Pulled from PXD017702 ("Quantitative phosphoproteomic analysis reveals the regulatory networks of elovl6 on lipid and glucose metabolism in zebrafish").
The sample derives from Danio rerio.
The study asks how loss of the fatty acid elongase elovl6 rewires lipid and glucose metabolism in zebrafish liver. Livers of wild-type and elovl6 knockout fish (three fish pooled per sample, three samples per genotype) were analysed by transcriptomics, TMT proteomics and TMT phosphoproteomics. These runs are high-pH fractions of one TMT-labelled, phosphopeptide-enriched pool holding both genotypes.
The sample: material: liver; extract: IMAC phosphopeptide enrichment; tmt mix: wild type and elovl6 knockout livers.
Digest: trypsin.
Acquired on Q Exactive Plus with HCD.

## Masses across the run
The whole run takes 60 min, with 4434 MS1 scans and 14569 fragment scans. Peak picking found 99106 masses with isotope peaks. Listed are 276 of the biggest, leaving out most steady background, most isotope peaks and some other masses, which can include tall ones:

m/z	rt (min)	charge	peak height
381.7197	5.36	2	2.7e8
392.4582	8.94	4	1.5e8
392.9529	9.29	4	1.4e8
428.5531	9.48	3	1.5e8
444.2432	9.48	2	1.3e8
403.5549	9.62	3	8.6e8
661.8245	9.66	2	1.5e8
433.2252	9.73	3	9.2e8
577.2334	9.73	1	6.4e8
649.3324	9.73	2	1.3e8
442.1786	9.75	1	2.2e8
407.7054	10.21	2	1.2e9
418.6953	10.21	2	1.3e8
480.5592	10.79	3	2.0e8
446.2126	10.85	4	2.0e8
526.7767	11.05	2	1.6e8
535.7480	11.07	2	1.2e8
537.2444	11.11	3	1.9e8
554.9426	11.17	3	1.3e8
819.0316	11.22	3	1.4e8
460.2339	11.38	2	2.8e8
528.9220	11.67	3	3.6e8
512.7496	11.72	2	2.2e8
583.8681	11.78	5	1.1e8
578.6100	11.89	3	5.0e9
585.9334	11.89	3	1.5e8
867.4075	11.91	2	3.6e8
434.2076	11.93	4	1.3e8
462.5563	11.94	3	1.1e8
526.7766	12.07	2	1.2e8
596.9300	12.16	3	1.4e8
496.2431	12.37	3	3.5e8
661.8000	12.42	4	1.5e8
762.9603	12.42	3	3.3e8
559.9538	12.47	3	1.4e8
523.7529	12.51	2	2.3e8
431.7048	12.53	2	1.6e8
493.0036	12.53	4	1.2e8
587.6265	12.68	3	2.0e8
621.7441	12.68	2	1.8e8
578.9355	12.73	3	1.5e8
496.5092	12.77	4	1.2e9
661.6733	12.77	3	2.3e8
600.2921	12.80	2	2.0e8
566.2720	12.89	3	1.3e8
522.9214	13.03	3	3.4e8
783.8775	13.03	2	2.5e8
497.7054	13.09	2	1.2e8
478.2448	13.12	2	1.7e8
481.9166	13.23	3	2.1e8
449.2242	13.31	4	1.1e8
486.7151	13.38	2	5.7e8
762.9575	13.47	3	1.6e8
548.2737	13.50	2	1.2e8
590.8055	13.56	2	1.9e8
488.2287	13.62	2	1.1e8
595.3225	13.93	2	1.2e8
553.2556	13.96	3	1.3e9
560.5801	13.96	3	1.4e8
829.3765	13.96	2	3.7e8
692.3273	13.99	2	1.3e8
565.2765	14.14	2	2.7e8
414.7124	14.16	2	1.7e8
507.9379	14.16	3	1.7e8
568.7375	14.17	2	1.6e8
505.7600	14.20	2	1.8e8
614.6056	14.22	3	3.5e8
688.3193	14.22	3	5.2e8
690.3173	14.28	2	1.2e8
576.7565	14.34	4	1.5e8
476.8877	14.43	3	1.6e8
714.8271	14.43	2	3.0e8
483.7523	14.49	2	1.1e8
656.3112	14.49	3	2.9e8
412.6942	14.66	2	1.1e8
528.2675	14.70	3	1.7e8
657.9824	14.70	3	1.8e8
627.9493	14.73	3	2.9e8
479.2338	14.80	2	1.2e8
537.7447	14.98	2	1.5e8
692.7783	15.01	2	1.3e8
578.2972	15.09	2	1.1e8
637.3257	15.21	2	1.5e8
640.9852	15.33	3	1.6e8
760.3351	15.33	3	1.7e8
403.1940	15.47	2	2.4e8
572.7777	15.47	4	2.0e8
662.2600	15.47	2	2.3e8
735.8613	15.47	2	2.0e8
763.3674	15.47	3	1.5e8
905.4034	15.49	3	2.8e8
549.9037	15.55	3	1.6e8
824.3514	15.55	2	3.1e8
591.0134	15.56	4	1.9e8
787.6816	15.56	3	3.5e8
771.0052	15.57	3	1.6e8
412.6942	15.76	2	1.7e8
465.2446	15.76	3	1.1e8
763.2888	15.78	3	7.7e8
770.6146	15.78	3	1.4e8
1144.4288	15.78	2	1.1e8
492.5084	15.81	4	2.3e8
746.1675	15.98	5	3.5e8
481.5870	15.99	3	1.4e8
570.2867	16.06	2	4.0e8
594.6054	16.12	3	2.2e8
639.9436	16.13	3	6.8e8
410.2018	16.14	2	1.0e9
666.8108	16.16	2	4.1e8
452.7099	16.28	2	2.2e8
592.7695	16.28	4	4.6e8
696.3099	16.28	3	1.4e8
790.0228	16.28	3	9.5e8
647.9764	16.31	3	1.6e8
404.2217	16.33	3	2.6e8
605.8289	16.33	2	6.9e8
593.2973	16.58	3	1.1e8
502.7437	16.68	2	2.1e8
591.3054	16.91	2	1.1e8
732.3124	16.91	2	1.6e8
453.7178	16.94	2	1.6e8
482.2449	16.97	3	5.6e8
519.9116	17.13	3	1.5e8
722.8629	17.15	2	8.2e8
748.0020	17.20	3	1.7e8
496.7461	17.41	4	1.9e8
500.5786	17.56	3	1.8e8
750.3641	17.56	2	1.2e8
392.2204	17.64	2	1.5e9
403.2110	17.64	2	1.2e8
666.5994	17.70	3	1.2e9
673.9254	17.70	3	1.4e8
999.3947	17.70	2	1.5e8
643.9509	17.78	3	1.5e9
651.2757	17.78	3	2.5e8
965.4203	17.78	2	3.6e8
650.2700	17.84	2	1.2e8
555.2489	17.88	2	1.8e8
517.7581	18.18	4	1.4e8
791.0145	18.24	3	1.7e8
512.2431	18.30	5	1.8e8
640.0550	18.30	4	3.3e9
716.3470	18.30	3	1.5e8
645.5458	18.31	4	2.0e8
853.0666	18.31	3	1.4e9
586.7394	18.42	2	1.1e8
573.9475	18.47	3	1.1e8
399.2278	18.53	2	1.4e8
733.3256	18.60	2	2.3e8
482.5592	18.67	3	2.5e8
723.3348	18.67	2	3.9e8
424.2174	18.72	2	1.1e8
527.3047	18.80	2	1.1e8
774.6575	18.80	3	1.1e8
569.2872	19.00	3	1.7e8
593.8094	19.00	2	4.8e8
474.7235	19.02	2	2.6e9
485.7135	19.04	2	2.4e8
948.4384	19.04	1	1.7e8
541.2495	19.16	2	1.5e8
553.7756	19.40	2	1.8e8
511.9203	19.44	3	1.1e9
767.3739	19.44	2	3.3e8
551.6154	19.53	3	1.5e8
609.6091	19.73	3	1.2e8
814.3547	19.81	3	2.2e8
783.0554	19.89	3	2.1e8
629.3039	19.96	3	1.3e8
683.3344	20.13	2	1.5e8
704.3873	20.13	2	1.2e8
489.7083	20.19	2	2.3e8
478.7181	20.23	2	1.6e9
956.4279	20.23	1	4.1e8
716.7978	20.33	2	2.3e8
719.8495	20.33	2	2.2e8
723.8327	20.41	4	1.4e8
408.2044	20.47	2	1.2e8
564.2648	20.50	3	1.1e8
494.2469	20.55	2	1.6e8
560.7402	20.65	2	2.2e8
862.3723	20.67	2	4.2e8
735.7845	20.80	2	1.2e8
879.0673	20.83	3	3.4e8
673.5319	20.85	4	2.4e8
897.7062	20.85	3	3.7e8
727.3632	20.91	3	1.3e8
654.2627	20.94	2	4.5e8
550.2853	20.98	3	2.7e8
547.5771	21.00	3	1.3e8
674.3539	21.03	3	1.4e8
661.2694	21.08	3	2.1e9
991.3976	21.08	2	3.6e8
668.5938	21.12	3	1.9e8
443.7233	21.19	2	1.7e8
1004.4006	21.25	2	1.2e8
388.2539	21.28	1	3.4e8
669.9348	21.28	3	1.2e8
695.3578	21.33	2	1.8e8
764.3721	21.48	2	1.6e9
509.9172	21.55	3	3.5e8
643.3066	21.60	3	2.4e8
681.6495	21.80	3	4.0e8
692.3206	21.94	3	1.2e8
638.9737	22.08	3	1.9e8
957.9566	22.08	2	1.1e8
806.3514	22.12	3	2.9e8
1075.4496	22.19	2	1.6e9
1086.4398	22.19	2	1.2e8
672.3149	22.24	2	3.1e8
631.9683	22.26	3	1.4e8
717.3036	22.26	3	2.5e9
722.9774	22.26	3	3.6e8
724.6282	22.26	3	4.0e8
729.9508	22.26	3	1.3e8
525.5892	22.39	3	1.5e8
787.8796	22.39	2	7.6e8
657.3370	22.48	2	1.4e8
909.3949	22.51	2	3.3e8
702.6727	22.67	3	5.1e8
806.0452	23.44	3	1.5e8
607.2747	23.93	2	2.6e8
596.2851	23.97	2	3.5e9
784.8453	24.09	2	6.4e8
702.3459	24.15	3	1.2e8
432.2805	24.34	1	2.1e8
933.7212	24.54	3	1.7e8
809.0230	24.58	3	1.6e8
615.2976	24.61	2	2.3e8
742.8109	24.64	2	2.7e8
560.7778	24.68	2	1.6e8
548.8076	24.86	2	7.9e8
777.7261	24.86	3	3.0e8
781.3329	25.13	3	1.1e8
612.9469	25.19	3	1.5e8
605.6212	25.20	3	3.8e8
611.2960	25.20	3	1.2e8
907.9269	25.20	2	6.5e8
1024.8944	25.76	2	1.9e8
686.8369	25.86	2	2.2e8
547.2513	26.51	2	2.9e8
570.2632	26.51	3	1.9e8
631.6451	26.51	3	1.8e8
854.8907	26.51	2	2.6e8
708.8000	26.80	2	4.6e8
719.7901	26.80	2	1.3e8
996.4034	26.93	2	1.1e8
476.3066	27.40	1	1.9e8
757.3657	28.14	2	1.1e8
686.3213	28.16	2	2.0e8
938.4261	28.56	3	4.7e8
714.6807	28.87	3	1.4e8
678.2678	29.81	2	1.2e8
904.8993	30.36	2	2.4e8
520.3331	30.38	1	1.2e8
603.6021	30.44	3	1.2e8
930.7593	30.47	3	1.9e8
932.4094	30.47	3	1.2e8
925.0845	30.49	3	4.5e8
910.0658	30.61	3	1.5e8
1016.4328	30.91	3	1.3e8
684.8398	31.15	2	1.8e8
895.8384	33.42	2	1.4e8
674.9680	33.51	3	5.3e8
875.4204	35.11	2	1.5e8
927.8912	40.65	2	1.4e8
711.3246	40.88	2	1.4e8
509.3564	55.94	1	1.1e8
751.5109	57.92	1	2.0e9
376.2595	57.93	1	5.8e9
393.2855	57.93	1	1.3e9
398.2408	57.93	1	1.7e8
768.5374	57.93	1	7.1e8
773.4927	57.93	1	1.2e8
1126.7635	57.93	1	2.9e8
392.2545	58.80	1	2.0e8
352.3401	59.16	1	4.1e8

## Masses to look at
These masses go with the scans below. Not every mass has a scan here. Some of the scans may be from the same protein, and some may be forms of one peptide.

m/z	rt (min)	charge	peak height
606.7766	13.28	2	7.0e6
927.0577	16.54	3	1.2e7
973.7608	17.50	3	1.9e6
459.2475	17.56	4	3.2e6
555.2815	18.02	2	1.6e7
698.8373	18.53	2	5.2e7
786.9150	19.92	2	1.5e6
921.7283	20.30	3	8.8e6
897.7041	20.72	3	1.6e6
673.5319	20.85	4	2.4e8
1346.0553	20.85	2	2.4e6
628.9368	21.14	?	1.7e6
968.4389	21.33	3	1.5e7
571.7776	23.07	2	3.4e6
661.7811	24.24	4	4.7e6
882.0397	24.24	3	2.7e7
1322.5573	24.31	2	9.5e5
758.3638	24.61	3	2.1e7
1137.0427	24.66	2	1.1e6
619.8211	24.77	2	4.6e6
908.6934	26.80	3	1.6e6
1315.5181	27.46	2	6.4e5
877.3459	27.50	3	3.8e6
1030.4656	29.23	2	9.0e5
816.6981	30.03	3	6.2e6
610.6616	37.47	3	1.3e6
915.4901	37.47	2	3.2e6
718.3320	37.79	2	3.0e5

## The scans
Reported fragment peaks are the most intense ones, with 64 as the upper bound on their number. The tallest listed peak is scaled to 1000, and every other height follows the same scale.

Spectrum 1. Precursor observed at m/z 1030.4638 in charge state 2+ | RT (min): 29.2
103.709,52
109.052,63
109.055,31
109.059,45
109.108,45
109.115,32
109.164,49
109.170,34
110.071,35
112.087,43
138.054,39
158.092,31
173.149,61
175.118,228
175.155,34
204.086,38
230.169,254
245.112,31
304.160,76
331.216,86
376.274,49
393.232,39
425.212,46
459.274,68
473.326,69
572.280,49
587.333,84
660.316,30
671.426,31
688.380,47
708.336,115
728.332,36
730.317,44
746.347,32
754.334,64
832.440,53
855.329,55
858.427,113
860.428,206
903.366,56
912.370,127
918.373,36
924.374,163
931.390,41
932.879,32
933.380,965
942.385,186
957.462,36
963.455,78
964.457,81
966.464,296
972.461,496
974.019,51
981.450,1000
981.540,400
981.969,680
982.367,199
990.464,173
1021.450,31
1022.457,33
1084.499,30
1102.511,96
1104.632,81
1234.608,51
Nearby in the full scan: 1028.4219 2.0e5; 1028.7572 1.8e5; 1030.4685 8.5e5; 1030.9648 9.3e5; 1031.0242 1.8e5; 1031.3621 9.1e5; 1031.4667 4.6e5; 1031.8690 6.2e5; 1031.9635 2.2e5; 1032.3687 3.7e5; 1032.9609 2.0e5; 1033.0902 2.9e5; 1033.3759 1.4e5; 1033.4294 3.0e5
Likeliest peptide: [+229.1629]-TQQTGDSSSISS[+79.9663]FSYR (prob. 0.25) or [+229.1629]-TQQTGDS[+79.9663]SSISSFSYR (prob. 0.25) or [+229.1629]-TQQTGDSS[+79.9663]SISSFSYR (prob. 0.15) or [+229.1629]-TQQTGDSSSIS[+79.9663]SFSYR (prob. 0.15) or another sequence or form (prob. 0.20)
Fragment assignments for the leading candidate:
112.087 R-NH3 immonium
158.092 y1-NH3
175.118 y1
230.169 tag ion
331.216 b1
425.212 y3
459.274 b2
572.280 y4
587.333 b3
688.380 b4
728.332 y6-H3PO4
860.428 b6
1021.450 precursor-H2O 2+
1102.511 y10-H3PO4
1234.608 b10

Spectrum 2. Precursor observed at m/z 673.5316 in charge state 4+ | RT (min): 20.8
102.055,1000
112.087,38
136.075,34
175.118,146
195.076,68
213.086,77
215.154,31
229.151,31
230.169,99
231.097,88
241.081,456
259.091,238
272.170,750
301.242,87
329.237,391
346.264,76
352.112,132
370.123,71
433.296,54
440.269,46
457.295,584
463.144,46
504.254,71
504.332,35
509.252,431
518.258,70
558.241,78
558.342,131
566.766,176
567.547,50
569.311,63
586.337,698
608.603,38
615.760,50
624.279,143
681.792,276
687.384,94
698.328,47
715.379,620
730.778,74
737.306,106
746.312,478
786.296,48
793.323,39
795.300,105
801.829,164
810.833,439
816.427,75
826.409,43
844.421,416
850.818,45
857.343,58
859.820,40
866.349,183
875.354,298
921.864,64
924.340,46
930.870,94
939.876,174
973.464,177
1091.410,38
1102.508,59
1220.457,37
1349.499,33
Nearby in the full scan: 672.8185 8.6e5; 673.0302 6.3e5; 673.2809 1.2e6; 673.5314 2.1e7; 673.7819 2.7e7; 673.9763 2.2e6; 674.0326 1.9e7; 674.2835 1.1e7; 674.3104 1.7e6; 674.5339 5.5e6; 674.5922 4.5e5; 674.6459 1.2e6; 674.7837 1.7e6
Likeliest peptide: [+229.1629]-VQEEEEEEDDDYRGHYS[+79.9663]PR (prob. 0.99)
Fragment assignments:
102.055 E immonium
112.087 R-NH3 immonium
136.075 Y immonium
175.118 y1
230.169 tag ion
231.097 int(EE-CO)
241.081 int(EE-H2O)
259.091 int(EE)
272.170 y2
301.242 a1
329.237 b1
440.269 b2-NH3
457.295 b2
504.254 y4-H3PO4
509.252 y8-H3PO4 2+
558.241 y8 2+
558.342 a3
566.766 y9-H3PO4 2+
569.311 b3-NH3
586.337 b3
624.279 y10-H3PO4 2+
681.792 y11-H3PO4 2+
687.384 a4
698.328 y6-H3PO4
715.379 b4
730.778 y11 2+
746.312 y12-H3PO4 2+
786.296 y12-H2O 2+
795.300 y12 2+
810.833 y13-H3PO4 2+
816.427 a5
826.409 b5-H2O
844.421 b5
850.818 y13-H2O 2+
859.820 y13 2+
875.354 y14-H3PO4 2+
924.340 y14 2+
973.464 b6
1102.508 b7

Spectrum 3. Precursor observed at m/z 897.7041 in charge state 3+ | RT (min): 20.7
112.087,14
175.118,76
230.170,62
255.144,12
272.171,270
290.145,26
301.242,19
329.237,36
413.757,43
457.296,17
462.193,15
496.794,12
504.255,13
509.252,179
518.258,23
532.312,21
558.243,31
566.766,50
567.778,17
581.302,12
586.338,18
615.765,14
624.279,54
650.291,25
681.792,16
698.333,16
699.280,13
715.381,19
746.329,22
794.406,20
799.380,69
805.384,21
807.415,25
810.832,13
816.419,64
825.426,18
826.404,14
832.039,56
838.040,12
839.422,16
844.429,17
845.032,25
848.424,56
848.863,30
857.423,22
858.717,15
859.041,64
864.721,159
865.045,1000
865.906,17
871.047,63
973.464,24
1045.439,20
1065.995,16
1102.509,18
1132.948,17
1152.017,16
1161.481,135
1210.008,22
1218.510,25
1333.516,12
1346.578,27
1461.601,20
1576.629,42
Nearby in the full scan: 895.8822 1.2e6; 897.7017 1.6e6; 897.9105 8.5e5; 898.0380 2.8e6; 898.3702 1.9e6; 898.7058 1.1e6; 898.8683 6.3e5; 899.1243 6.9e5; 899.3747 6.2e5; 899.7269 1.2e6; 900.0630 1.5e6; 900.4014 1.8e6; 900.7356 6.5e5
Same neutral mass as scan 2, in a different charge state and at about the same time. Shared peaks include that scan's b3, b4, b5, b6, b7, y1, y2 and y8 2+.
Likeliest peptide: [+229.1629]-VQEEEEEEDDDYRGHYS[+79.9663]PR (prob. 0.99)
Fragment assignments:
112.087 R-NH3 immonium
175.118 y1
230.170 tag ion
255.144 y2-NH3
272.171 y2
301.242 a1
329.237 b1
457.296 b2
504.255 y4-H3PO4
509.252 y8-H3PO4 2+
558.243 y8 2+
566.766 y9-H3PO4 2+
586.338 b3
624.279 y10-H3PO4 2+
681.792 y11-H3PO4 2+
698.333 y6-H3PO4
715.381 b4
810.832 y13-H3PO4 2+
844.429 b5
865.045 precursor-H3PO4 3+
973.464 b6
1045.439 b15 2+
1102.509 b7
1132.948 y18-H3PO4 2+
1161.481 b17-H3PO4 2+
1210.008 b18-H3PO4 2+
1346.578 b9
1461.601 b10
1576.629 b11

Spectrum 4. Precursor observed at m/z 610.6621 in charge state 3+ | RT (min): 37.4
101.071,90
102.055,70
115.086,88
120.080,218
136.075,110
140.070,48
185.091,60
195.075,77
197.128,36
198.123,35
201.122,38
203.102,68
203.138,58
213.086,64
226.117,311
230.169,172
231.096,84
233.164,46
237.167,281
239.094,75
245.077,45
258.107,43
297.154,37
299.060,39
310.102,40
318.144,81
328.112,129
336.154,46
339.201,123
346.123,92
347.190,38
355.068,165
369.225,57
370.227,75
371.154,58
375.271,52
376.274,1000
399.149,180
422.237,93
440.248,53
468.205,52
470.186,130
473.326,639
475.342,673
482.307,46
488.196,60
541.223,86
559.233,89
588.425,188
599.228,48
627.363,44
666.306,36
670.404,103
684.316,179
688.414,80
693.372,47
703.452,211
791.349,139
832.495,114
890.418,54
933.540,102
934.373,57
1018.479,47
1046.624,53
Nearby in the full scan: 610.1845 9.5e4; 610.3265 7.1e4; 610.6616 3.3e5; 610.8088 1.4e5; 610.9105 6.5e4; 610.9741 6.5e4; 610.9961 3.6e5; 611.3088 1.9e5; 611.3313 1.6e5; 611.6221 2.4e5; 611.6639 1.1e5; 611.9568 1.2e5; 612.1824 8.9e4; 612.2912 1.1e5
Likeliest peptide: ETDAAAPQLTEDLVK[+229.1629] (prob. 0.99)
Fragment assignments:
101.071 Q immonium
102.055 a1
198.123 int(PQ-CO)
203.102 a2
213.086 b2-H2O
226.117 int(PQ)
230.169 tag ion
231.096 b2
245.077 int(ED)
258.107 int(DAA)
297.154 int(APQ)
328.112 b3-H2O
339.201 int(PQL)
346.123 b3
376.274 y1
399.149 b4-H2O
440.248 int(PQLT)
470.186 b5-H2O
475.342 y2
488.196 b5
541.223 b6-H2O
559.233 b6
588.425 y3
627.363 y9-H2O 2+
684.316 int(PQLTED)
703.452 y4
832.495 y5
933.540 y6
1046.624 y7

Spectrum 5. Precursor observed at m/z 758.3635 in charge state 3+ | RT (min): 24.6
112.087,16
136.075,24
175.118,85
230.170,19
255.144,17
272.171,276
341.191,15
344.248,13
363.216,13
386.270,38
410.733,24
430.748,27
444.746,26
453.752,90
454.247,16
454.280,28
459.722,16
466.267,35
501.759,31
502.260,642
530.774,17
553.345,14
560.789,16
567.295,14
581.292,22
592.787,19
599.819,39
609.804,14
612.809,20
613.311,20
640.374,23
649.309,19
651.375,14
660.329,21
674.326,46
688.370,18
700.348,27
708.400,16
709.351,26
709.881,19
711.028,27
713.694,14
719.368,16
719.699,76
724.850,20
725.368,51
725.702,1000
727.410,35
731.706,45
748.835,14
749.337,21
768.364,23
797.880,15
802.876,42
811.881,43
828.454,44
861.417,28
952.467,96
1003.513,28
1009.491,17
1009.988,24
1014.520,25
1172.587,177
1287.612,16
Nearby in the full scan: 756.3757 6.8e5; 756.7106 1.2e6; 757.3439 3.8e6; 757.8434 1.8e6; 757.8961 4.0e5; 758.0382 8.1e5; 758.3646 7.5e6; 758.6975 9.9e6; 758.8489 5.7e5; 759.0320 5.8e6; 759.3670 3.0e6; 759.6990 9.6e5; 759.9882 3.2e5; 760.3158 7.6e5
Likeliest peptide: [+229.1629]-RPGQGYN[+0.9840]GT[+79.9663]GETSSVLSPR (prob. 0.85) or another sequence or form (prob. 0.15)
Fragment assignments:
112.087 R-NH3 immonium
136.075 Y immonium
175.118 y1
230.170 tag ion
255.144 y2-NH3
272.171 y2
341.191 y3-H2O
363.216 b5 2+
386.270 b1
444.746 b6 2+
454.280 y4-H2O
502.260 b7 2+
530.774 b8 2+
553.345 y5-H2O
640.374 y6-H2O
651.375 b4-NH3
708.400 b5-NH3
725.702 precursor-H3PO4 3+
727.410 y7-H2O
802.876 b14-H3PO4 2+
828.454 y8-H2O
952.467 b17-H3PO4 2+
1003.513 b7
1014.520 y10-H2O
1172.587 y12-H3PO4
1287.612 y13-H3PO4

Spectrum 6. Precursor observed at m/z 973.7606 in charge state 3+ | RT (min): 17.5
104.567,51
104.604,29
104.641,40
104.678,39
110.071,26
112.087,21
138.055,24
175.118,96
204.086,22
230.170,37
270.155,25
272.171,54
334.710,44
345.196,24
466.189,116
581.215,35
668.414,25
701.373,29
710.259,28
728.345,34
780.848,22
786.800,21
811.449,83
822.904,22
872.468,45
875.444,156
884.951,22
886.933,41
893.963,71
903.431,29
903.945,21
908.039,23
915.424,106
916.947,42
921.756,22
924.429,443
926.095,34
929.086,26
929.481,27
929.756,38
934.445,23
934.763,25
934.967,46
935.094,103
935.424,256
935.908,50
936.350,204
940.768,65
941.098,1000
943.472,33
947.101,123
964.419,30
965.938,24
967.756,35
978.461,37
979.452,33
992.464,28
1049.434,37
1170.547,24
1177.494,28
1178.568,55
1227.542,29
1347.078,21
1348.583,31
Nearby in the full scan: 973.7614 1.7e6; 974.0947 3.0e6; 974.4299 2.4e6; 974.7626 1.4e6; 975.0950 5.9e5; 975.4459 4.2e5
Likeliest peptide: [+229.1629]-RRGS[+79.9663]GSSNSSTGGGGQQLPEEDC[+57.0215]MR (prob. 0.60) or [+229.1629]-RRGSGSSNSS[+79.9663]TGGGGQQLPEEDC[+57.0215]MR (prob. 0.10) or [+229.1629]-RRGSGSSNS[+79.9663]STGGGGQQLPEEDC[+57.0215]MR (prob. 0.05) or another sequence or form (prob. 0.25)
Fragment assignments for the leading candidate:
112.087 R-NH3 immonium
175.118 y1
230.170 tag ion
334.710 b4-H3PO4 2+
466.189 y3
581.215 y4
668.414 b4-H3PO4
710.259 y5
822.904 b16-H3PO4 2+
886.933 b17-H3PO4 2+
936.350 y7
941.098 precursor-H3PO4 3+
943.472 b18-H3PO4 2+
967.756 precursor-H2O 3+
992.464 b18 2+
1049.434 y8
1177.494 y9
1227.542 b22 2+

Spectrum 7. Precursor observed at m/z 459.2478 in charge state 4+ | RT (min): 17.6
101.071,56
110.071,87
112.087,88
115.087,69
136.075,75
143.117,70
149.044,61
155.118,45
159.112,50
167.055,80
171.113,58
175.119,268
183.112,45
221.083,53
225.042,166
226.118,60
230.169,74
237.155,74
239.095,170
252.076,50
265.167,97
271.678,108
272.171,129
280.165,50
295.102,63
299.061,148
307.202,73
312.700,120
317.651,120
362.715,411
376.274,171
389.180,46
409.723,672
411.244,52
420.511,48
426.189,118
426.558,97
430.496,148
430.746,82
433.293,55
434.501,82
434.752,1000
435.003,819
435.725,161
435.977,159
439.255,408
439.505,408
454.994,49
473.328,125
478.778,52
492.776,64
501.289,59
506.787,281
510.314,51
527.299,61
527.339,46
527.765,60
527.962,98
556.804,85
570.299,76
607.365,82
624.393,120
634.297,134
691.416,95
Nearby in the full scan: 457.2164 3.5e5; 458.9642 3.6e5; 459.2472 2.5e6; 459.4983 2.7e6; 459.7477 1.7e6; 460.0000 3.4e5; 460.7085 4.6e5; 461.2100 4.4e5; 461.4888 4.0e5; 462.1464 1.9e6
Likeliest peptide: [+229.1629]-SRPAT[+79.9663]PYQPPVRR (prob. 0.75) or [+229.1629]-S[+79.9663]RPATPYQPPVRR (prob. 0.10) or another sequence or form (prob. 0.15)
Fragment assignments for the leading candidate:
101.071 Q immonium
112.087 R-NH3 immonium
136.075 Y immonium
175.119 y1
230.169 tag ion
237.155 b2 2+
312.700 y5 2+
362.715 b5-H3PO4 2+
389.180 int(PYQ)
411.244 b6-H3PO4 2+
434.752 precursor-H3PO4 4+
435.003 precursor-H3PO4 4+ isotope
454.994 precursor-NH3 4+
492.776 b7-H3PO4 2+
506.787 y8 2+
510.314 y4-NH3
527.339 y4
556.804 b8-H3PO4 2+
607.365 y5-NH3
624.393 y5

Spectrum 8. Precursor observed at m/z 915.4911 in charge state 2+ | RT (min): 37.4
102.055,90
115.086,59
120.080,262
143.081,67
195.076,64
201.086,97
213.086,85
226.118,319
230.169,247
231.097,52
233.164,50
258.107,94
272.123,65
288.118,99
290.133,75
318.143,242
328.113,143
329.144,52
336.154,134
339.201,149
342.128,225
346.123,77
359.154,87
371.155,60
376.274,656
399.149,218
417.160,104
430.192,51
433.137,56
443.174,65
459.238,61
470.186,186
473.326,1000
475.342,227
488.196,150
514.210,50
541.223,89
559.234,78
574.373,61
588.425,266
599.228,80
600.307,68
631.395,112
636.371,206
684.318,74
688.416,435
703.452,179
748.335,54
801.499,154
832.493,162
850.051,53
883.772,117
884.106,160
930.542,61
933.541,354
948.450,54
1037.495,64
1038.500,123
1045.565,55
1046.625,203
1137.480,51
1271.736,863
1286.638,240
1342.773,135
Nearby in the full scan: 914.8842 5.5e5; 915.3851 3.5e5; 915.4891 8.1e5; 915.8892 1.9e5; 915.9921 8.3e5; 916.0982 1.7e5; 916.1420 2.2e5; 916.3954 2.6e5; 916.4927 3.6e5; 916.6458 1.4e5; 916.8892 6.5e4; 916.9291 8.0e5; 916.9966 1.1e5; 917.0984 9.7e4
Same neutral mass as scan 4, at another charge and at about the same time. Shared peaks include that scan's b6, y1, y2, y3, y4, y5, y6 and y7.
Likeliest peptide: ETDAAAPQLTEDLVK[+229.1629] (prob. 0.99)
Fragment assignments:
102.055 a1
115.086 int(AA-CO)
143.081 int(AA)
213.086 b2-H2O
226.118 int(PQ)
230.169 tag ion
231.097 b2
258.107 int(DAA)
288.118 int(TDA)
328.113 b3-H2O
329.144 int(DAAA)
339.201 int(PQL)
346.123 b3
359.154 int(TDAA)
376.274 y1
399.149 b4-H2O
417.160 b4
470.186 b5-H2O
475.342 y2
488.196 b5
541.223 b6-H2O
559.234 b6
588.425 y3
636.371 y9 2+
684.318 int(PQLTED)
703.452 y4
832.493 y5
933.541 y6
1046.625 y7
1271.736 y9
1342.773 y10

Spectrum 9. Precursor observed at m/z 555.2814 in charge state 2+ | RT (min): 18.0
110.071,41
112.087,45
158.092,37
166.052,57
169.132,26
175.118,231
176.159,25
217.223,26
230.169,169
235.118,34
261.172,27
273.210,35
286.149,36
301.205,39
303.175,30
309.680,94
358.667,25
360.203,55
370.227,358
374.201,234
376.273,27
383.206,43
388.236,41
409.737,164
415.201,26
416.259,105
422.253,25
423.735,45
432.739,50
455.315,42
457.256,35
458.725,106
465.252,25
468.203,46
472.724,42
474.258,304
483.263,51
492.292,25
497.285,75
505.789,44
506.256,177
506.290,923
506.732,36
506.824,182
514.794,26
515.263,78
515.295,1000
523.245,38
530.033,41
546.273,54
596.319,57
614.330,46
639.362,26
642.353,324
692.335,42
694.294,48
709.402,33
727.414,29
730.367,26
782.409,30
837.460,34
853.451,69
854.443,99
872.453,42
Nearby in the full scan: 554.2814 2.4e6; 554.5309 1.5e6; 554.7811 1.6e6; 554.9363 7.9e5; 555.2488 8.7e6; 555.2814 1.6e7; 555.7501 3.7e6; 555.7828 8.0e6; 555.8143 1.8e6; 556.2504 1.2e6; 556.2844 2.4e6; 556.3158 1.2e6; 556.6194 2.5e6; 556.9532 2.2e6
Likeliest peptide: [+229.1629]-AS[+79.9663]PELQR (prob. 0.50) or [+229.1629]-AS[+79.9663]PEIQR (prob. 0.20) or another sequence or form (prob. 0.30)
Fragment assignments for the leading candidate:
112.087 R-NH3 immonium
158.092 y1-NH3
175.118 y1
230.169 tag ion
273.210 a1
286.149 y2-NH3
301.205 b1
303.175 y2
370.227 b2-H3PO4
416.259 y3
468.203 b2
506.290 precursor-H3PO4 2+
546.273 precursor-H2O 2+
596.319 b4-H3PO4
642.353 y5
694.294 b4
709.402 b5-H3PO4
837.460 b6-H3PO4

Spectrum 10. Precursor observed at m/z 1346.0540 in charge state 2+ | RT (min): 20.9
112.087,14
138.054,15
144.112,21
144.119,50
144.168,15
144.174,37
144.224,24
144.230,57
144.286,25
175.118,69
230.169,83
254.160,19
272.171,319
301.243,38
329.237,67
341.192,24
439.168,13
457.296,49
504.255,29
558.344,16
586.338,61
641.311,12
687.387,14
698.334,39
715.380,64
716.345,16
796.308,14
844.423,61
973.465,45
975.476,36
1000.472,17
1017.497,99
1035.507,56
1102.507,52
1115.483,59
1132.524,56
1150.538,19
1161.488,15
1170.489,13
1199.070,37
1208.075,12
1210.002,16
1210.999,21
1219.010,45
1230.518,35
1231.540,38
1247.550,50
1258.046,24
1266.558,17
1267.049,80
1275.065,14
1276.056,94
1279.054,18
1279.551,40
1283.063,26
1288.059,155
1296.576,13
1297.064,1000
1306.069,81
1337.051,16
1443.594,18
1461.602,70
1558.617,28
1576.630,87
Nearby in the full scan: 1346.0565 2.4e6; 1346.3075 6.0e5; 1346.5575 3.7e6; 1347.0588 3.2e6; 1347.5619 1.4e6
Same neutral mass as scan 3, in a different charge state and at about the same time. The peaks in common include scan 3's b4, b5, b6, b7, b10, b11, y1 and y2.
Likeliest peptide: [+229.1629]-VQEEEEEEDDDYRGHYS[+79.9663]PR (prob. 0.99)
Fragment assignments:
112.087 R-NH3 immonium
175.118 y1
230.169 tag ion
254.160 y2-H2O
272.171 y2
301.243 a1
329.237 b1
341.192 y3-H3PO4
439.168 y3
457.296 b2
504.255 y4-H3PO4
558.344 a3
586.338 b3
641.311 y5-H3PO4
687.387 a4
698.334 y6-H3PO4
715.380 b4
796.308 y6
844.423 b5
973.465 b6
1017.497 y8-H3PO4
1102.507 b7
1115.483 y8
1132.524 y9-H3PO4
1161.488 b17-H3PO4 2+
1210.002 b18-H3PO4 2+
1231.540 b8
1247.550 y10-H3PO4
1297.064 precursor-H3PO4 2+
1337.051 precursor-H2O 2+
1443.594 b10-H2O
1461.602 b10
1558.617 b11-H2O
1576.630 b11

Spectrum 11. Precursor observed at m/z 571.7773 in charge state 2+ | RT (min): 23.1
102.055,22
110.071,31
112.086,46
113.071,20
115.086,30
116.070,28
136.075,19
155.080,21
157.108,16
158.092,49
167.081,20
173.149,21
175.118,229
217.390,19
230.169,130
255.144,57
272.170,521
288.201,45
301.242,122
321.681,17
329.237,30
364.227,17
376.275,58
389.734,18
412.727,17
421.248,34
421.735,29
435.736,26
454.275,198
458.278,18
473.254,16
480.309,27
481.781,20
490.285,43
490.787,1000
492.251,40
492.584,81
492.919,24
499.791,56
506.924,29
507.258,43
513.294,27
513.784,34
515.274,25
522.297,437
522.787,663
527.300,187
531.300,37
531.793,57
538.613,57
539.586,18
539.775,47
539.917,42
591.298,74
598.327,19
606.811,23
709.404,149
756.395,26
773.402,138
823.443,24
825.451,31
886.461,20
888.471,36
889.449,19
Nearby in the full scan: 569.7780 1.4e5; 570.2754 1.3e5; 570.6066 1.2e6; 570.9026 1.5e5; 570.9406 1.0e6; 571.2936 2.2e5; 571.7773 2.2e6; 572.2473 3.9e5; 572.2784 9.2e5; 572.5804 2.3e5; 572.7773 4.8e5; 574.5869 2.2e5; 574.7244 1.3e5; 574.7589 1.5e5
Likeliest peptide: [+229.1629]-VM[+15.9949]DLS[+79.9663]PR (prob. 0.95)
Fragment assignments:
112.086 R-NH3 immonium
157.108 y1-H2O
158.092 y1-NH3
175.118 y1
230.169 tag ion
255.144 y2-NH3
272.170 y2
301.242 a1
329.237 b1
454.275 y4-H3PO4
522.787 precursor-H3PO4 2+
527.300 b3-CH4SO
539.775 precursor-CH4SO 2+
591.298 b3
773.402 b5-H3PO4

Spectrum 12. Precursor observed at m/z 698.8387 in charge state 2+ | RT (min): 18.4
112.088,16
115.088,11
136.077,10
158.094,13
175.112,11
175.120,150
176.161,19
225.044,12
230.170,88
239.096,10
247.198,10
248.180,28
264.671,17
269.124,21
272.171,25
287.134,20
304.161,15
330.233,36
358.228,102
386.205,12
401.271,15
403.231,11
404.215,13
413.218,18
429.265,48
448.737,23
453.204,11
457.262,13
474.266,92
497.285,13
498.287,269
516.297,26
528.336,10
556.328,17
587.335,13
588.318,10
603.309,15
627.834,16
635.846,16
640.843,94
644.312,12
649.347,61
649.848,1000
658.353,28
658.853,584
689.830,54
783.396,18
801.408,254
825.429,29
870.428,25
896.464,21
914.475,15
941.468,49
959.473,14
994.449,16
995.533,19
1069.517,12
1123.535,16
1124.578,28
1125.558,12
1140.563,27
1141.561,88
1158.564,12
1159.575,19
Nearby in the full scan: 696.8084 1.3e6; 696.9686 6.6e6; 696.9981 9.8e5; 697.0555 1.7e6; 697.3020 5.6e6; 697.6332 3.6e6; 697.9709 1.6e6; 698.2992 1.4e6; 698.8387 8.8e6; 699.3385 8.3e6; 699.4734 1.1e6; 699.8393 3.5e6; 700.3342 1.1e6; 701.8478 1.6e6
Likeliest peptide: [+229.1629]-QAS[+79.9663]PTEAVER (prob. 0.99)
Fragment assignments:
112.088 R-NH3 immonium
158.094 y1-NH3
175.120 y1
230.170 tag ion
287.134 y2-NH3
304.161 y2
330.233 a1
358.228 b1
386.205 y3-NH3
401.271 a2
403.231 y3
429.265 b2
474.266 y4
498.287 b3-H3PO4
603.309 y5
649.848 precursor-H3PO4 2+
689.830 precursor-H2O 2+
783.396 y7-H2O
801.408 y7
825.429 b6-H3PO4
870.428 y8-H3PO4
896.464 b7-H3PO4
941.468 y9-H3PO4
994.449 b7
995.533 b8-H3PO4
1124.578 b9-H3PO4

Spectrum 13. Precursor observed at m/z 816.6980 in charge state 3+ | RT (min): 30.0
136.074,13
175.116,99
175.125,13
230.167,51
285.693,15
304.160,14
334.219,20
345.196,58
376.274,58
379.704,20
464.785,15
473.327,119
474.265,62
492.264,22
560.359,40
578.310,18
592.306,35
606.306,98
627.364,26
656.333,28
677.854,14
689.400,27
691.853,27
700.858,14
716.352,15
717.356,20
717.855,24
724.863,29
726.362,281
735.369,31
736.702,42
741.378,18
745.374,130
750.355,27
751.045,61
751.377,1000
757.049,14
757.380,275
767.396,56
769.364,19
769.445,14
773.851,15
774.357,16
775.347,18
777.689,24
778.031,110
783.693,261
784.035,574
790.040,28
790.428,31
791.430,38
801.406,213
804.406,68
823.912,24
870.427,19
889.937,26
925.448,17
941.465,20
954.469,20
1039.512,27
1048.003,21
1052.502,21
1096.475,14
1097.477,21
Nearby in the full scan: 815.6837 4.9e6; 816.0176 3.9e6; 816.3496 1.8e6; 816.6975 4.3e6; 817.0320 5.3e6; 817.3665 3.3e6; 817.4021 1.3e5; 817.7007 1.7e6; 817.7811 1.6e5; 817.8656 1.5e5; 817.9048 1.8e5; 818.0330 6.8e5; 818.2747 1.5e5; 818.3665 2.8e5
Compared with scan 12, the neutral mass is about 1051.41 Da heavier. The peaks in common include scan 12's y1, y2, y4 and y7.
Likeliest peptide: [+229.1629]-DFNPTPGS[+79.9663]RQAS[+79.9663]PTEAVER (prob. 0.98)
Fragment assignments:
175.116 y1
230.167 tag ion
304.160 y2
345.196 b1
474.265 y4
492.264 b2
578.310 a3
592.306 b9-H3PO4 2+
606.306 b3
656.333 b10-H3PO4 2+
691.853 b11-H3PO4 2+
773.851 y14-H3PO4 2+
774.357 y14-H3PO4 2+ isotope
775.347 b12-H3PO4 2+
784.035 precursor-H3PO4 3+
801.406 y7
804.406 b5
870.427 y8-H3PO4

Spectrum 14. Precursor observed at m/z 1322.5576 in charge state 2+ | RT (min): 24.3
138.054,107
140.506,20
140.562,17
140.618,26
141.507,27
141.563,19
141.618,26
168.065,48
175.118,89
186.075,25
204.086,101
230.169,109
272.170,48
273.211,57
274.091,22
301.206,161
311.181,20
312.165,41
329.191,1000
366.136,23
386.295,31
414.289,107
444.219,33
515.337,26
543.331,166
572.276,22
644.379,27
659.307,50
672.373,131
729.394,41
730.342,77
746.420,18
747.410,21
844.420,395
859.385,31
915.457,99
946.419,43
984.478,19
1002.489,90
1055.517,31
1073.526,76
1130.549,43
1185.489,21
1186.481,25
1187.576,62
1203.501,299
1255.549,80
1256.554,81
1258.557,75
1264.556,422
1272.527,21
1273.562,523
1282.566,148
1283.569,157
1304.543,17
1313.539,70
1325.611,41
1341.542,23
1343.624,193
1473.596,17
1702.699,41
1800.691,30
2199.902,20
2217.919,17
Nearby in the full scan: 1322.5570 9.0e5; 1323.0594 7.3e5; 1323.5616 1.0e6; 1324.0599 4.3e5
Likeliest peptide: [+229.1629]-ALEEGDASAGGSS[+79.9663]PC[+57.0215]SEASQDGPR (prob. 0.95)
Fragment assignments:
175.118 y1
230.169 tag ion
272.170 y2
273.211 a1
301.206 b1
311.181 y3-H2O
312.165 y3-NH3
329.191 y3
386.295 a2
414.289 b2
444.219 y4
515.337 a3
543.331 b3
572.276 y5
644.379 a4
659.307 y6
672.373 b4
729.394 b5
730.342 y7
844.420 b6
859.385 y8
915.457 b7
946.419 y9
984.478 b8-H2O
1002.489 b8
1055.517 b9-H2O
1073.526 b9
1130.549 b10
1185.489 y11-H2O
1186.481 y11-NH3
1187.576 b11
1203.501 y11
1272.527 y12-H3PO4
1273.562 precursor-H3PO4 2+
1313.539 precursor-H2O 2+
1343.624 b13-H3PO4
1473.596 y15-H3PO4
1702.699 y18-H3PO4
1800.691 y18
2217.919 b21-H3PO4

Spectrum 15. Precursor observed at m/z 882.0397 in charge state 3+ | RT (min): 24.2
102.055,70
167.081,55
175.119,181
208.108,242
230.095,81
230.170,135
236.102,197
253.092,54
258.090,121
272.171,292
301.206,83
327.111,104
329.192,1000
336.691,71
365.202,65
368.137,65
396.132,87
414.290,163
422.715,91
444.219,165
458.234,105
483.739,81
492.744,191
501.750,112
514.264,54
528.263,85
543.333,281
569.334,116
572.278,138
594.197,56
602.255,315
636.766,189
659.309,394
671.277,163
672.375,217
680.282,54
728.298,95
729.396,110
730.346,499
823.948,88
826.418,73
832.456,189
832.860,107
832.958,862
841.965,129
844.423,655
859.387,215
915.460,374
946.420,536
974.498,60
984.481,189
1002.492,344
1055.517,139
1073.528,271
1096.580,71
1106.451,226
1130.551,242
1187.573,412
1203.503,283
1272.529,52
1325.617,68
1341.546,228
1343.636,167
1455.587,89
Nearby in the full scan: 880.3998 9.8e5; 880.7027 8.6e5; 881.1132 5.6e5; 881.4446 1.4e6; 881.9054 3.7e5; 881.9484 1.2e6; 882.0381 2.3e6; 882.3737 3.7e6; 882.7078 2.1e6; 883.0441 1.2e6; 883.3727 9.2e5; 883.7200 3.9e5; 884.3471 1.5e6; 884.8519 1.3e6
The same neutral mass as scan 14, in a different charge state and at about the same time. The peaks in common include scan 14's y3, y4, y5, y6, y7, y8, y9 and y11.
Likeliest peptide: [+229.1629]-ALEEGDASAGGSS[+79.9663]PC[+57.0215]SEASQDGPR (prob. 0.98)
Fragment assignments:
102.055 E immonium
175.119 y1
230.095 int(PC[+57.0215]-CO)
230.170 tag ion
258.090 int(PC[+57.0215])
272.171 y2
301.206 b1
329.192 y3
414.290 b2
444.219 y4
543.333 b3
572.278 y5
602.255 y11 2+
636.766 y12-H3PO4 2+
659.309 y6
672.375 b4
680.282 y13-H3PO4 2+
729.396 b5
730.346 y7
826.418 b6-H2O
844.423 b6
859.387 y8
915.460 b7
946.420 y9
974.498 a8
984.481 b8-H2O
1002.492 b8
1055.517 b9-H2O
1073.528 b9
1106.451 y10
1130.551 b10
1187.573 b11
1203.503 y11
1272.529 y12-H3PO4
1343.636 b13-H3PO4

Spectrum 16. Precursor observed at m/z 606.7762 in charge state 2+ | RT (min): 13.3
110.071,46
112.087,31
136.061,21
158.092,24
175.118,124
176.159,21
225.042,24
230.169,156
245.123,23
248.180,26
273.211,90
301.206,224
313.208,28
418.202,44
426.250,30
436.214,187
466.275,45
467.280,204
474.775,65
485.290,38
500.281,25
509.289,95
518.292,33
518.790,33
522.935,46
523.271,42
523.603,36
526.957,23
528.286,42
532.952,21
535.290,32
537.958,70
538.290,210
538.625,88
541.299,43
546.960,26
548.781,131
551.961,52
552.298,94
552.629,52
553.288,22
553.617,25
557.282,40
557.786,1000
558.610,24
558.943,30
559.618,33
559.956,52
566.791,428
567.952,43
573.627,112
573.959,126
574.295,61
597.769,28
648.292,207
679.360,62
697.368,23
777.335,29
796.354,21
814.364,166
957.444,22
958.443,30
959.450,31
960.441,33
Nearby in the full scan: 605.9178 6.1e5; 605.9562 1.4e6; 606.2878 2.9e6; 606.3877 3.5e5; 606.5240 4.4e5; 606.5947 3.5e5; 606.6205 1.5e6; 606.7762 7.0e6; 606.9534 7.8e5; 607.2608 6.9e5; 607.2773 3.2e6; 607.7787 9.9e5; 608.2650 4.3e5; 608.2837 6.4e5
Likeliest peptide: [+229.1629]-APS[+79.9663]PDSSSR (prob. 0.98)
Fragment assignments:
112.087 R-NH3 immonium
158.092 y1-NH3
175.118 y1
230.169 tag ion
245.123 y2-NH3
273.211 a1
301.206 b1
418.202 y4-H2O
436.214 y4
467.280 b3-H3PO4
557.786 precursor-H3PO4 2+
597.769 precursor-H2O 2+
648.292 y6
679.360 b5-H3PO4
777.335 b5
814.364 y8-H3PO4

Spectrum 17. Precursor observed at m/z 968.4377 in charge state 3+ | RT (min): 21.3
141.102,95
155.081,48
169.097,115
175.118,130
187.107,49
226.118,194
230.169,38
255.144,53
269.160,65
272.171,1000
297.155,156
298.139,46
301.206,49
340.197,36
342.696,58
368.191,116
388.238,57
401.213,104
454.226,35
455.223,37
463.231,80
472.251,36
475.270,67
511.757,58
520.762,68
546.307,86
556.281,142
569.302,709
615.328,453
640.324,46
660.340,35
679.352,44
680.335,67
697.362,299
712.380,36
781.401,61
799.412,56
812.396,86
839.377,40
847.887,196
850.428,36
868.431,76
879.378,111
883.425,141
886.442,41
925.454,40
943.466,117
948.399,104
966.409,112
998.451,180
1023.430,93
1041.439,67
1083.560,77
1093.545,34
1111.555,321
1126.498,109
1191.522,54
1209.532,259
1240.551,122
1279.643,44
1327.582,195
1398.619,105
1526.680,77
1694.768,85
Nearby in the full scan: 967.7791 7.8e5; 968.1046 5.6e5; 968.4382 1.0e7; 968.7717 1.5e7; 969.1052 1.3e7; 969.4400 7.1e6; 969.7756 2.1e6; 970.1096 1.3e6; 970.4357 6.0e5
Likeliest peptide: [+229.1629]-ASSAS[+79.9663]PSSGPAPAGAASNQDADQPAEPR (prob. 0.98)
Fragment assignments:
141.102 int(PA-CO)
155.081 int(GP)
169.097 int(PA)
175.118 y1
226.118 int(QP)
230.169 tag ion
255.144 y2-NH3
272.171 y2
297.155 int(QPA)
298.139 int(PAE)
301.206 b1
368.191 int(PAGAA)
388.238 b2
401.213 y3
455.223 y4-NH3
472.251 y4
475.270 b3
546.307 b4
569.302 y5
615.328 b5-H3PO4
679.352 y6-H2O
680.335 y6-NH3
697.362 y6
712.380 b6-H3PO4
799.412 b7-H3PO4
839.377 y17-NH3 2+
847.887 y17 2+
879.378 b7-H2O
883.425 y8
886.442 b8-H3PO4
943.466 b9-H3PO4
966.409 b8-H2O
998.451 y9
1023.430 b9-H2O
1041.439 b9
1111.555 b11-H3PO4
1126.498 y10
1191.522 b11-H2O
1209.532 b11
1240.551 y11
1279.643 b13-H3PO4
1327.582 y12
1398.619 y13
1526.680 y15
1694.768 y17

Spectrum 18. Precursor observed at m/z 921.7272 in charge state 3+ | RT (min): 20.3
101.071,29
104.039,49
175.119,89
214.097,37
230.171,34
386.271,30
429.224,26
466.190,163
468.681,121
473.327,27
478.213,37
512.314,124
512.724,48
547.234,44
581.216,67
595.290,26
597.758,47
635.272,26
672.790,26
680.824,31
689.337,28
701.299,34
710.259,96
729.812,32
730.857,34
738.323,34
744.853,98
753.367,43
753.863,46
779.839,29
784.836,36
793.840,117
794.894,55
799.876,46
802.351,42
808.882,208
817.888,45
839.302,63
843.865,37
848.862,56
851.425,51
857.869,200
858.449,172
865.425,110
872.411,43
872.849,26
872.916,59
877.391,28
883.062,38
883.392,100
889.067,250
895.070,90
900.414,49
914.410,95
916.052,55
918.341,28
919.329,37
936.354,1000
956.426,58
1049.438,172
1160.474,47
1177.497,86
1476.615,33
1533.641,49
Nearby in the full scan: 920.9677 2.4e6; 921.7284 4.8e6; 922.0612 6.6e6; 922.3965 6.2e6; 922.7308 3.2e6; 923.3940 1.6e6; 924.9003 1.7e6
Likeliest peptide: [+229.1629]-RGS[+79.9663]GSSNSSTGGGGQQLPEEDC[+57.0215]MR (prob. 0.45) or [+229.1629]-RGSGS[+79.9663]SNSSTGGGGQQLPEEDC[+57.0215]MR (prob. 0.25) or [+229.1629]-RGSGSS[+79.9663]NSSTGGGGQQLPEEDC[+57.0215]MR (prob. 0.25)
Fragment assignments for the leading candidate:
101.071 Q immonium
175.119 y1
230.171 tag ion
386.271 b1
429.224 b7-H3PO4 2+
466.190 y3
468.681 y7 2+
478.213 b7 2+
512.314 b3-H3PO4
512.724 b8-H2O 2+
581.216 y4
595.290 b11-H3PO4 2+
635.272 b11-H2O 2+
672.790 b12 2+
680.824 b14-H3PO4 2+
701.299 b13 2+
710.259 y5
729.812 b14 2+
744.853 b15-H3PO4 2+
784.836 b15-H2O 2+
793.840 b15 2+
808.882 b16-H3PO4 2+
839.302 y6
848.862 b16-H2O 2+
857.869 b16 2+
865.425 b17-H3PO4 2+
889.067 precursor-H3PO4 3+
914.410 b17 2+
916.052 precursor-NH3 3+
918.341 y7-H2O
919.329 y7-NH3
936.354 y7
1049.438 y8
1160.474 y9-NH3
1177.497 y9
1476.615 y13
1533.641 y14

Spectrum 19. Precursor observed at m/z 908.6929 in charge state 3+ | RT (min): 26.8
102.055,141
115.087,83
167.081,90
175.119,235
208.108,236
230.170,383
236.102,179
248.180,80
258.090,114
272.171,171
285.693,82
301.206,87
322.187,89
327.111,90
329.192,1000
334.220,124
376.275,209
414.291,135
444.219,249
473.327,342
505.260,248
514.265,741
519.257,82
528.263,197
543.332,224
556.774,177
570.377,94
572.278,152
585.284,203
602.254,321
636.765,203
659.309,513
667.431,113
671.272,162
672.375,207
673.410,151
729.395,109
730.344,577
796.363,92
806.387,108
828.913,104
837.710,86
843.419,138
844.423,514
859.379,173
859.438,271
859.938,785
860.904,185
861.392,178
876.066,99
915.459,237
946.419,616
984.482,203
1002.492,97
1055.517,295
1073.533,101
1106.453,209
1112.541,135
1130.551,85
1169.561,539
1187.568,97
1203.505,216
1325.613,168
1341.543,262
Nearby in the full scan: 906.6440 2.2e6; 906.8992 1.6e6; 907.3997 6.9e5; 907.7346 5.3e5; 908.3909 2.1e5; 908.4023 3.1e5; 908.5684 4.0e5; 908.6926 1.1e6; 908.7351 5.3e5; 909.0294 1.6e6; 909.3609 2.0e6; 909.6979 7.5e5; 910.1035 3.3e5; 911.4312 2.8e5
Against scan 14, the neutral mass is about 79.96 Da heavier. Shared peaks include that scan's y2, y3, y4, y5, y6, y7, y9 and y11.
Likeliest peptide: [+229.1629]-ALEEGDASAGGS[+79.9663]S[+79.9663]PC[+57.0215]SEASQDGPR (prob. 0.85) or [+229.1629]-ALEEGDAS[+79.9663]AGGSS[+79.9663]PC[+57.0215]SEASQDGPR (prob. 0.10)
Fragment assignments for the leading candidate:
102.055 E immonium
175.119 y1
230.170 tag ion
258.090 int(PC[+57.0215])
272.171 y2
301.206 b1
329.192 y3
414.291 b2
444.219 y4
543.332 b3
572.278 y5
602.254 y11 2+
636.765 y12-H3PO4 2+
659.309 y6
672.375 b4
729.395 b5
730.344 y7
844.423 b6
915.459 b7
946.419 y9
984.482 b8-H2O
1002.492 b8
1055.517 b9-H2O
1073.533 b9
1106.453 y10
1112.541 b10-H2O
1130.551 b10
1169.561 b11-H2O
1187.568 b11
1203.505 y11

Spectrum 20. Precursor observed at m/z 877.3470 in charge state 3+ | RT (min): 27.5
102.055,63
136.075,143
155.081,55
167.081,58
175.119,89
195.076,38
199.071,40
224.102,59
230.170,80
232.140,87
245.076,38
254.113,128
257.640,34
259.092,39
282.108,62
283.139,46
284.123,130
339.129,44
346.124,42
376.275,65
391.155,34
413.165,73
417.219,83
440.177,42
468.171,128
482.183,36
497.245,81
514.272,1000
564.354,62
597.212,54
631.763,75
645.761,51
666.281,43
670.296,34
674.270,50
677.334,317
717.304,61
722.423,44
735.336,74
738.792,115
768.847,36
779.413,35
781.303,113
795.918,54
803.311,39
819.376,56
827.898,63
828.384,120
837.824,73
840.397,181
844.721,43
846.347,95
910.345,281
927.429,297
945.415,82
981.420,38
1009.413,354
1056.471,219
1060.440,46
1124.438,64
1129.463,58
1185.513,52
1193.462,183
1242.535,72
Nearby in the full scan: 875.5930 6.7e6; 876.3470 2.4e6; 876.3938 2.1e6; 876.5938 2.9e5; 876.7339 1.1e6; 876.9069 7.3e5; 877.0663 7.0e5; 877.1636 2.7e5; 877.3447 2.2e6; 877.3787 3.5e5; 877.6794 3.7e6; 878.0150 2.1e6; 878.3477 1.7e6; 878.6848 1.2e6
Likeliest peptide: [+229.1629]-C[+57.0215]M[+15.9949]EDEVDS[+79.9663]PGEESYYPGQGR (prob. 0.99)
Fragment assignments:
102.055 E immonium
136.075 Y immonium
155.081 int(PG)
175.119 y1
230.170 tag ion
232.140 y2
245.076 int(ED)
257.640 y5 2+
259.092 int(EE)
283.139 int(PGQ)
284.123 int(PGE)
346.124 int(EES)
413.165 int(PGEE)
417.219 y4
497.245 y5-NH3
514.272 y5
666.281 b3
670.296 y12 2+
677.334 y6
717.304 b4-CH4SO
781.303 b4
840.397 y7
846.347 b5-CH4SO
910.345 b5
927.429 y8
945.415 b6-CH4SO
981.420 a6
1009.413 b6
1056.471 y9
1060.440 b7-CH4SO
1124.438 b7
1185.513 y10
1193.462 b8-H3PO4
1242.535 y11

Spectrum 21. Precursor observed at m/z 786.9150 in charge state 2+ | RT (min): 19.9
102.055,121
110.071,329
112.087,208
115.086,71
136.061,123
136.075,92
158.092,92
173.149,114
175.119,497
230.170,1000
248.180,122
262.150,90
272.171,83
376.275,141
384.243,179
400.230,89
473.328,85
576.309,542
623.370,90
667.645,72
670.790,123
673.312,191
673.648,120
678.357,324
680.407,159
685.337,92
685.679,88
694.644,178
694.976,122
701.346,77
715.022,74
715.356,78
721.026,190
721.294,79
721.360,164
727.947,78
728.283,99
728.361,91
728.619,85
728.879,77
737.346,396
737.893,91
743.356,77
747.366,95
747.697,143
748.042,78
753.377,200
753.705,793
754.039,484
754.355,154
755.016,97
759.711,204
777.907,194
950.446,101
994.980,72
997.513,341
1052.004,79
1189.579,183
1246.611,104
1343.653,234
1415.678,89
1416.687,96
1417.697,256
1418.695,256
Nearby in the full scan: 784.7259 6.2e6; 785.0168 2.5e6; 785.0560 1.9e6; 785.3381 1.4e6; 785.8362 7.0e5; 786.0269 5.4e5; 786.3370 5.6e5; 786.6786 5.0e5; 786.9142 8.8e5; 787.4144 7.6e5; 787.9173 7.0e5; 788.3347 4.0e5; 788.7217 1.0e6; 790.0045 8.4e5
Likeliest peptide: [+229.1629]-PGPAASATN[+0.9840]VGASSR (prob. 0.80) or another sequence or form (prob. 0.20)
Fragment assignments:
112.087 R-NH3 immonium
158.092 y1-NH3
175.119 y1
230.170 tag ion
262.150 y2
384.243 b2
576.309 y6
623.370 b5
777.907 precursor-H2O 2+
950.446 y10
997.513 b9
1189.579 y13

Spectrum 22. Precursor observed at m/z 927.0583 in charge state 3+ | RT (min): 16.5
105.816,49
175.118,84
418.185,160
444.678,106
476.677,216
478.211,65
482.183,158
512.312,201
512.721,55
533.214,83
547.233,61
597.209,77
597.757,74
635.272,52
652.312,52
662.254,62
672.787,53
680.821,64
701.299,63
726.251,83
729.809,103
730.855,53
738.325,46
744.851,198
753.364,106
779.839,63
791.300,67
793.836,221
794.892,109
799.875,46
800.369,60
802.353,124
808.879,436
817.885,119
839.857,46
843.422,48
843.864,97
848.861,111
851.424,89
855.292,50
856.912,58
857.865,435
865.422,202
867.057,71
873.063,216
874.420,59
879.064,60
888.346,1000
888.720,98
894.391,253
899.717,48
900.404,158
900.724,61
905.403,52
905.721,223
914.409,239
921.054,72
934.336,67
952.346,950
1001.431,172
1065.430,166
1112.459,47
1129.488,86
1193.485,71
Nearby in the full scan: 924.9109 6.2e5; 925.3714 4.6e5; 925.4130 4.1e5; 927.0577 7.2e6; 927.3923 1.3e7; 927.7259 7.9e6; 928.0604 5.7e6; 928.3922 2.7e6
Likeliest peptide: [+229.1629]-RGS[+79.9663]GSSNSSTGGGGQQLPEEDC[+57.0215]M[+15.9949]R (prob. 0.35) or [+229.1629]-RGSGS[+79.9663]SNSSTGGGGQQLPEEDC[+57.0215]M[+15.9949]R (prob. 0.30) or [+229.1629]-RGSGSS[+79.9663]NSSTGGGGQQLPEEDC[+57.0215]M[+15.9949]R (prob. 0.30)
Fragment assignments for the leading candidate:
175.118 y1
418.185 y3-CH4SO
444.678 y7-CH4SO 2+
476.677 y7 2+
478.211 b7 2+
482.183 y3
512.312 b3-H3PO4
512.721 b8-H2O 2+
533.214 y8 2+
597.209 y4
635.272 b11-H2O 2+
652.312 b13-H3PO4 2+
662.254 y5-CH4SO
672.787 b12 2+
680.821 b14-H3PO4 2+
701.299 b13 2+
726.251 y5
729.809 b14 2+
744.851 b15-H3PO4 2+
791.300 y6-CH4SO
793.836 b15 2+
808.879 b16-H3PO4 2+
848.861 b16-H2O 2+
855.292 y6
857.865 b16 2+
865.422 b17-H3PO4 2+
888.346 y7-CH4SO
894.391 precursor-H3PO4 3+
905.403 b17-H2O 2+
905.721 precursor-CH4SO 3+
914.409 b17 2+
921.054 precursor-H2O 3+
934.336 y7-H2O
952.346 y7
1001.431 y8-CH4SO
1065.430 y8
1112.459 b9-NH3
1129.488 b9
1193.485 y9

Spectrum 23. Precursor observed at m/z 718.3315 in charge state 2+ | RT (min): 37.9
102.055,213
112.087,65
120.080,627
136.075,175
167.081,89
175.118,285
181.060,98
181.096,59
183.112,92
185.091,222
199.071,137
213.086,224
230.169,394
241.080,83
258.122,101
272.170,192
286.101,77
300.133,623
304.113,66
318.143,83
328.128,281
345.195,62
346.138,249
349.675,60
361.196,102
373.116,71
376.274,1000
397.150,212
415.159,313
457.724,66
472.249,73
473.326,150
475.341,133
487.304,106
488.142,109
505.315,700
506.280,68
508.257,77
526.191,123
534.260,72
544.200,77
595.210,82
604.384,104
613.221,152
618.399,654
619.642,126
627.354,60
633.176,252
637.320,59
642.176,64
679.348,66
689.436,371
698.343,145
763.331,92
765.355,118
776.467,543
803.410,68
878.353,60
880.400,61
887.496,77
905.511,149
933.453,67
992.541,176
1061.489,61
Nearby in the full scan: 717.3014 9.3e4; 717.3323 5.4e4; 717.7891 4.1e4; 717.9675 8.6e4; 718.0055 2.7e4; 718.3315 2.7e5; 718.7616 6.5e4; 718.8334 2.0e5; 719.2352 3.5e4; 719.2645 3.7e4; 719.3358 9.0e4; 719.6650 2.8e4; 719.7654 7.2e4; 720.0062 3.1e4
Likeliest peptide: [+42.0106]-SS[+79.9663]FSESALEK[+229.1629] (prob. 0.70) or [+42.0106]-S[+79.9663]SFSESALEK[+229.1629] (prob. 0.30)
Fragment assignments for the leading candidate:
102.055 a1
120.080 F immonium
199.071 b2-H3PO4
230.169 tag ion
286.101 int(SES-H2O)
304.113 int(SES)
346.138 b3-H3PO4
376.274 y1
487.304 y2-H2O
505.315 y2
618.399 y3
642.176 b5-H2O
689.436 y4
776.467 y5
887.496 y6-H2O
905.511 y6
992.541 y7

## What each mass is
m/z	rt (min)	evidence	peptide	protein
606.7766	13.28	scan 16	[+229.1629]-APS[+79.9663]PDSSSR	fnbp4
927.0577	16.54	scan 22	[+229.1629]-RGS[+79.9663]GSSNSSTGGGGQQLPEEDC[+57.0215]M[+15.9949]R (site uncertain)	plpp6
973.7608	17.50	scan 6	[+229.1629]-RRGS[+79.9663]GSSNSSTGGGGQQLPEEDC[+57.0215]MR (uncertain)	plpp6, if the peptide is right
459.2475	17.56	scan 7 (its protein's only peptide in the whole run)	[+229.1629]-SRPAT[+79.9663]PYQPPVRR (site uncertain)	nup153 (rests on one peptide)
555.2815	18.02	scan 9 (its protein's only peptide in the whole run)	[+229.1629]-AS[+79.9663]PELQR (uncertain)	crybg2, if the peptide is right (rests on one peptide)
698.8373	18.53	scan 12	[+229.1629]-QAS[+79.9663]PTEAVER	pum2
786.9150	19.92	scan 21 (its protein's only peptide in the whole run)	[+229.1629]-PGPAASATN[+0.9840]VGASSR (uncertain)	sec61b, if the peptide is right (rests on one peptide)
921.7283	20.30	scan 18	[+229.1629]-RGS[+79.9663]GSSNSSTGGGGQQLPEEDC[+57.0215]MR (site uncertain)	plpp6
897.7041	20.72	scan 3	[+229.1629]-VQEEEEEEDDDYRGHYS[+79.9663]PR	rprd1b
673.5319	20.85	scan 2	[+229.1629]-VQEEEEEEDDDYRGHYS[+79.9663]PR	rprd1b
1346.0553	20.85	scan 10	[+229.1629]-VQEEEEEEDDDYRGHYS[+79.9663]PR	rprd1b
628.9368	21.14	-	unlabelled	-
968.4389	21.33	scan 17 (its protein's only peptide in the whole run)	[+229.1629]-ASSAS[+79.9663]PSSGPAPAGAASNQDADQPAEPR	cops7a (rests on one peptide)
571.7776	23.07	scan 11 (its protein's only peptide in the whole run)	[+229.1629]-VM[+15.9949]DLS[+79.9663]PR	zfhx3b (rests on one peptide)
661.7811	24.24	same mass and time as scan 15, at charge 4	[+229.1629]-ALEEGDASAGGSS[+79.9663]PC[+57.0215]SEASQDGPR	fnbp4
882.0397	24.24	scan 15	[+229.1629]-ALEEGDASAGGSS[+79.9663]PC[+57.0215]SEASQDGPR	fnbp4
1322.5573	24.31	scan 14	[+229.1629]-ALEEGDASAGGSS[+79.9663]PC[+57.0215]SEASQDGPR	fnbp4
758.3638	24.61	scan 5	[+229.1629]-RPGQGYN[+0.9840]GT[+79.9663]GETSSVLSPR	pum2
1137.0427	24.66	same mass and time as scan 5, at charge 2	[+229.1629]-RPGQGYN[+0.9840]GT[+79.9663]GETSSVLSPR	pum2
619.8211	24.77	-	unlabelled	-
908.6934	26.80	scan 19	[+229.1629]-ALEEGDASAGGS[+79.9663]S[+79.9663]PC[+57.0215]SEASQDGPR (site uncertain)	fnbp4
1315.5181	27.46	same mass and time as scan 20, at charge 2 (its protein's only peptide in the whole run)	[+229.1629]-C[+57.0215]M[+15.9949]EDEVDS[+79.9663]PGEESYYPGQGR	nfia (rests on one peptide)
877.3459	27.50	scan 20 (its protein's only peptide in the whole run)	[+229.1629]-C[+57.0215]M[+15.9949]EDEVDS[+79.9663]PGEESYYPGQGR	nfia (rests on one peptide)
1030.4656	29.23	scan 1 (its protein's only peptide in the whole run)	[+229.1629]-TQQTGDSSSISS[+79.9663]FSYR (only a guess)	gripap1, if the peptide is right (rests on one peptide)
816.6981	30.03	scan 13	[+229.1629]-DFNPTPGS[+79.9663]RQAS[+79.9663]PTEAVER	pum2
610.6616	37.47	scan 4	ETDAAAPQLTEDLVK[+229.1629]	rprd1b
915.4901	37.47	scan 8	ETDAAAPQLTEDLVK[+229.1629]	rprd1b
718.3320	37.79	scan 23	[+42.0106]-SS[+79.9663]FSESALEK[+229.1629] (site uncertain)	rprd1b

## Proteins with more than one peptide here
- Scans 2, 3, 4, 8, 10 and 23: 3 peptides of Regulation of nuclear pre-mRNA domain-containing protein 1B isoform X1 (rprd1b, A0A8M2B9C1). These scans cover residues 2-11 and 158-191 of its 336 residues.
- Scans 5, 12 and 13: 3 peptides of Pumilio homolog 2 (pum2, A0A8M1NFM3). These scans cover residues 185-203 and 291-309 of its 1206 residues.
- Scans 14, 15, 16 and 19: 2 peptides of Formin-binding protein 4 (fnbp4, F1QGN0). These scans cover residues 357-380 and 396-404 of its 853 residues.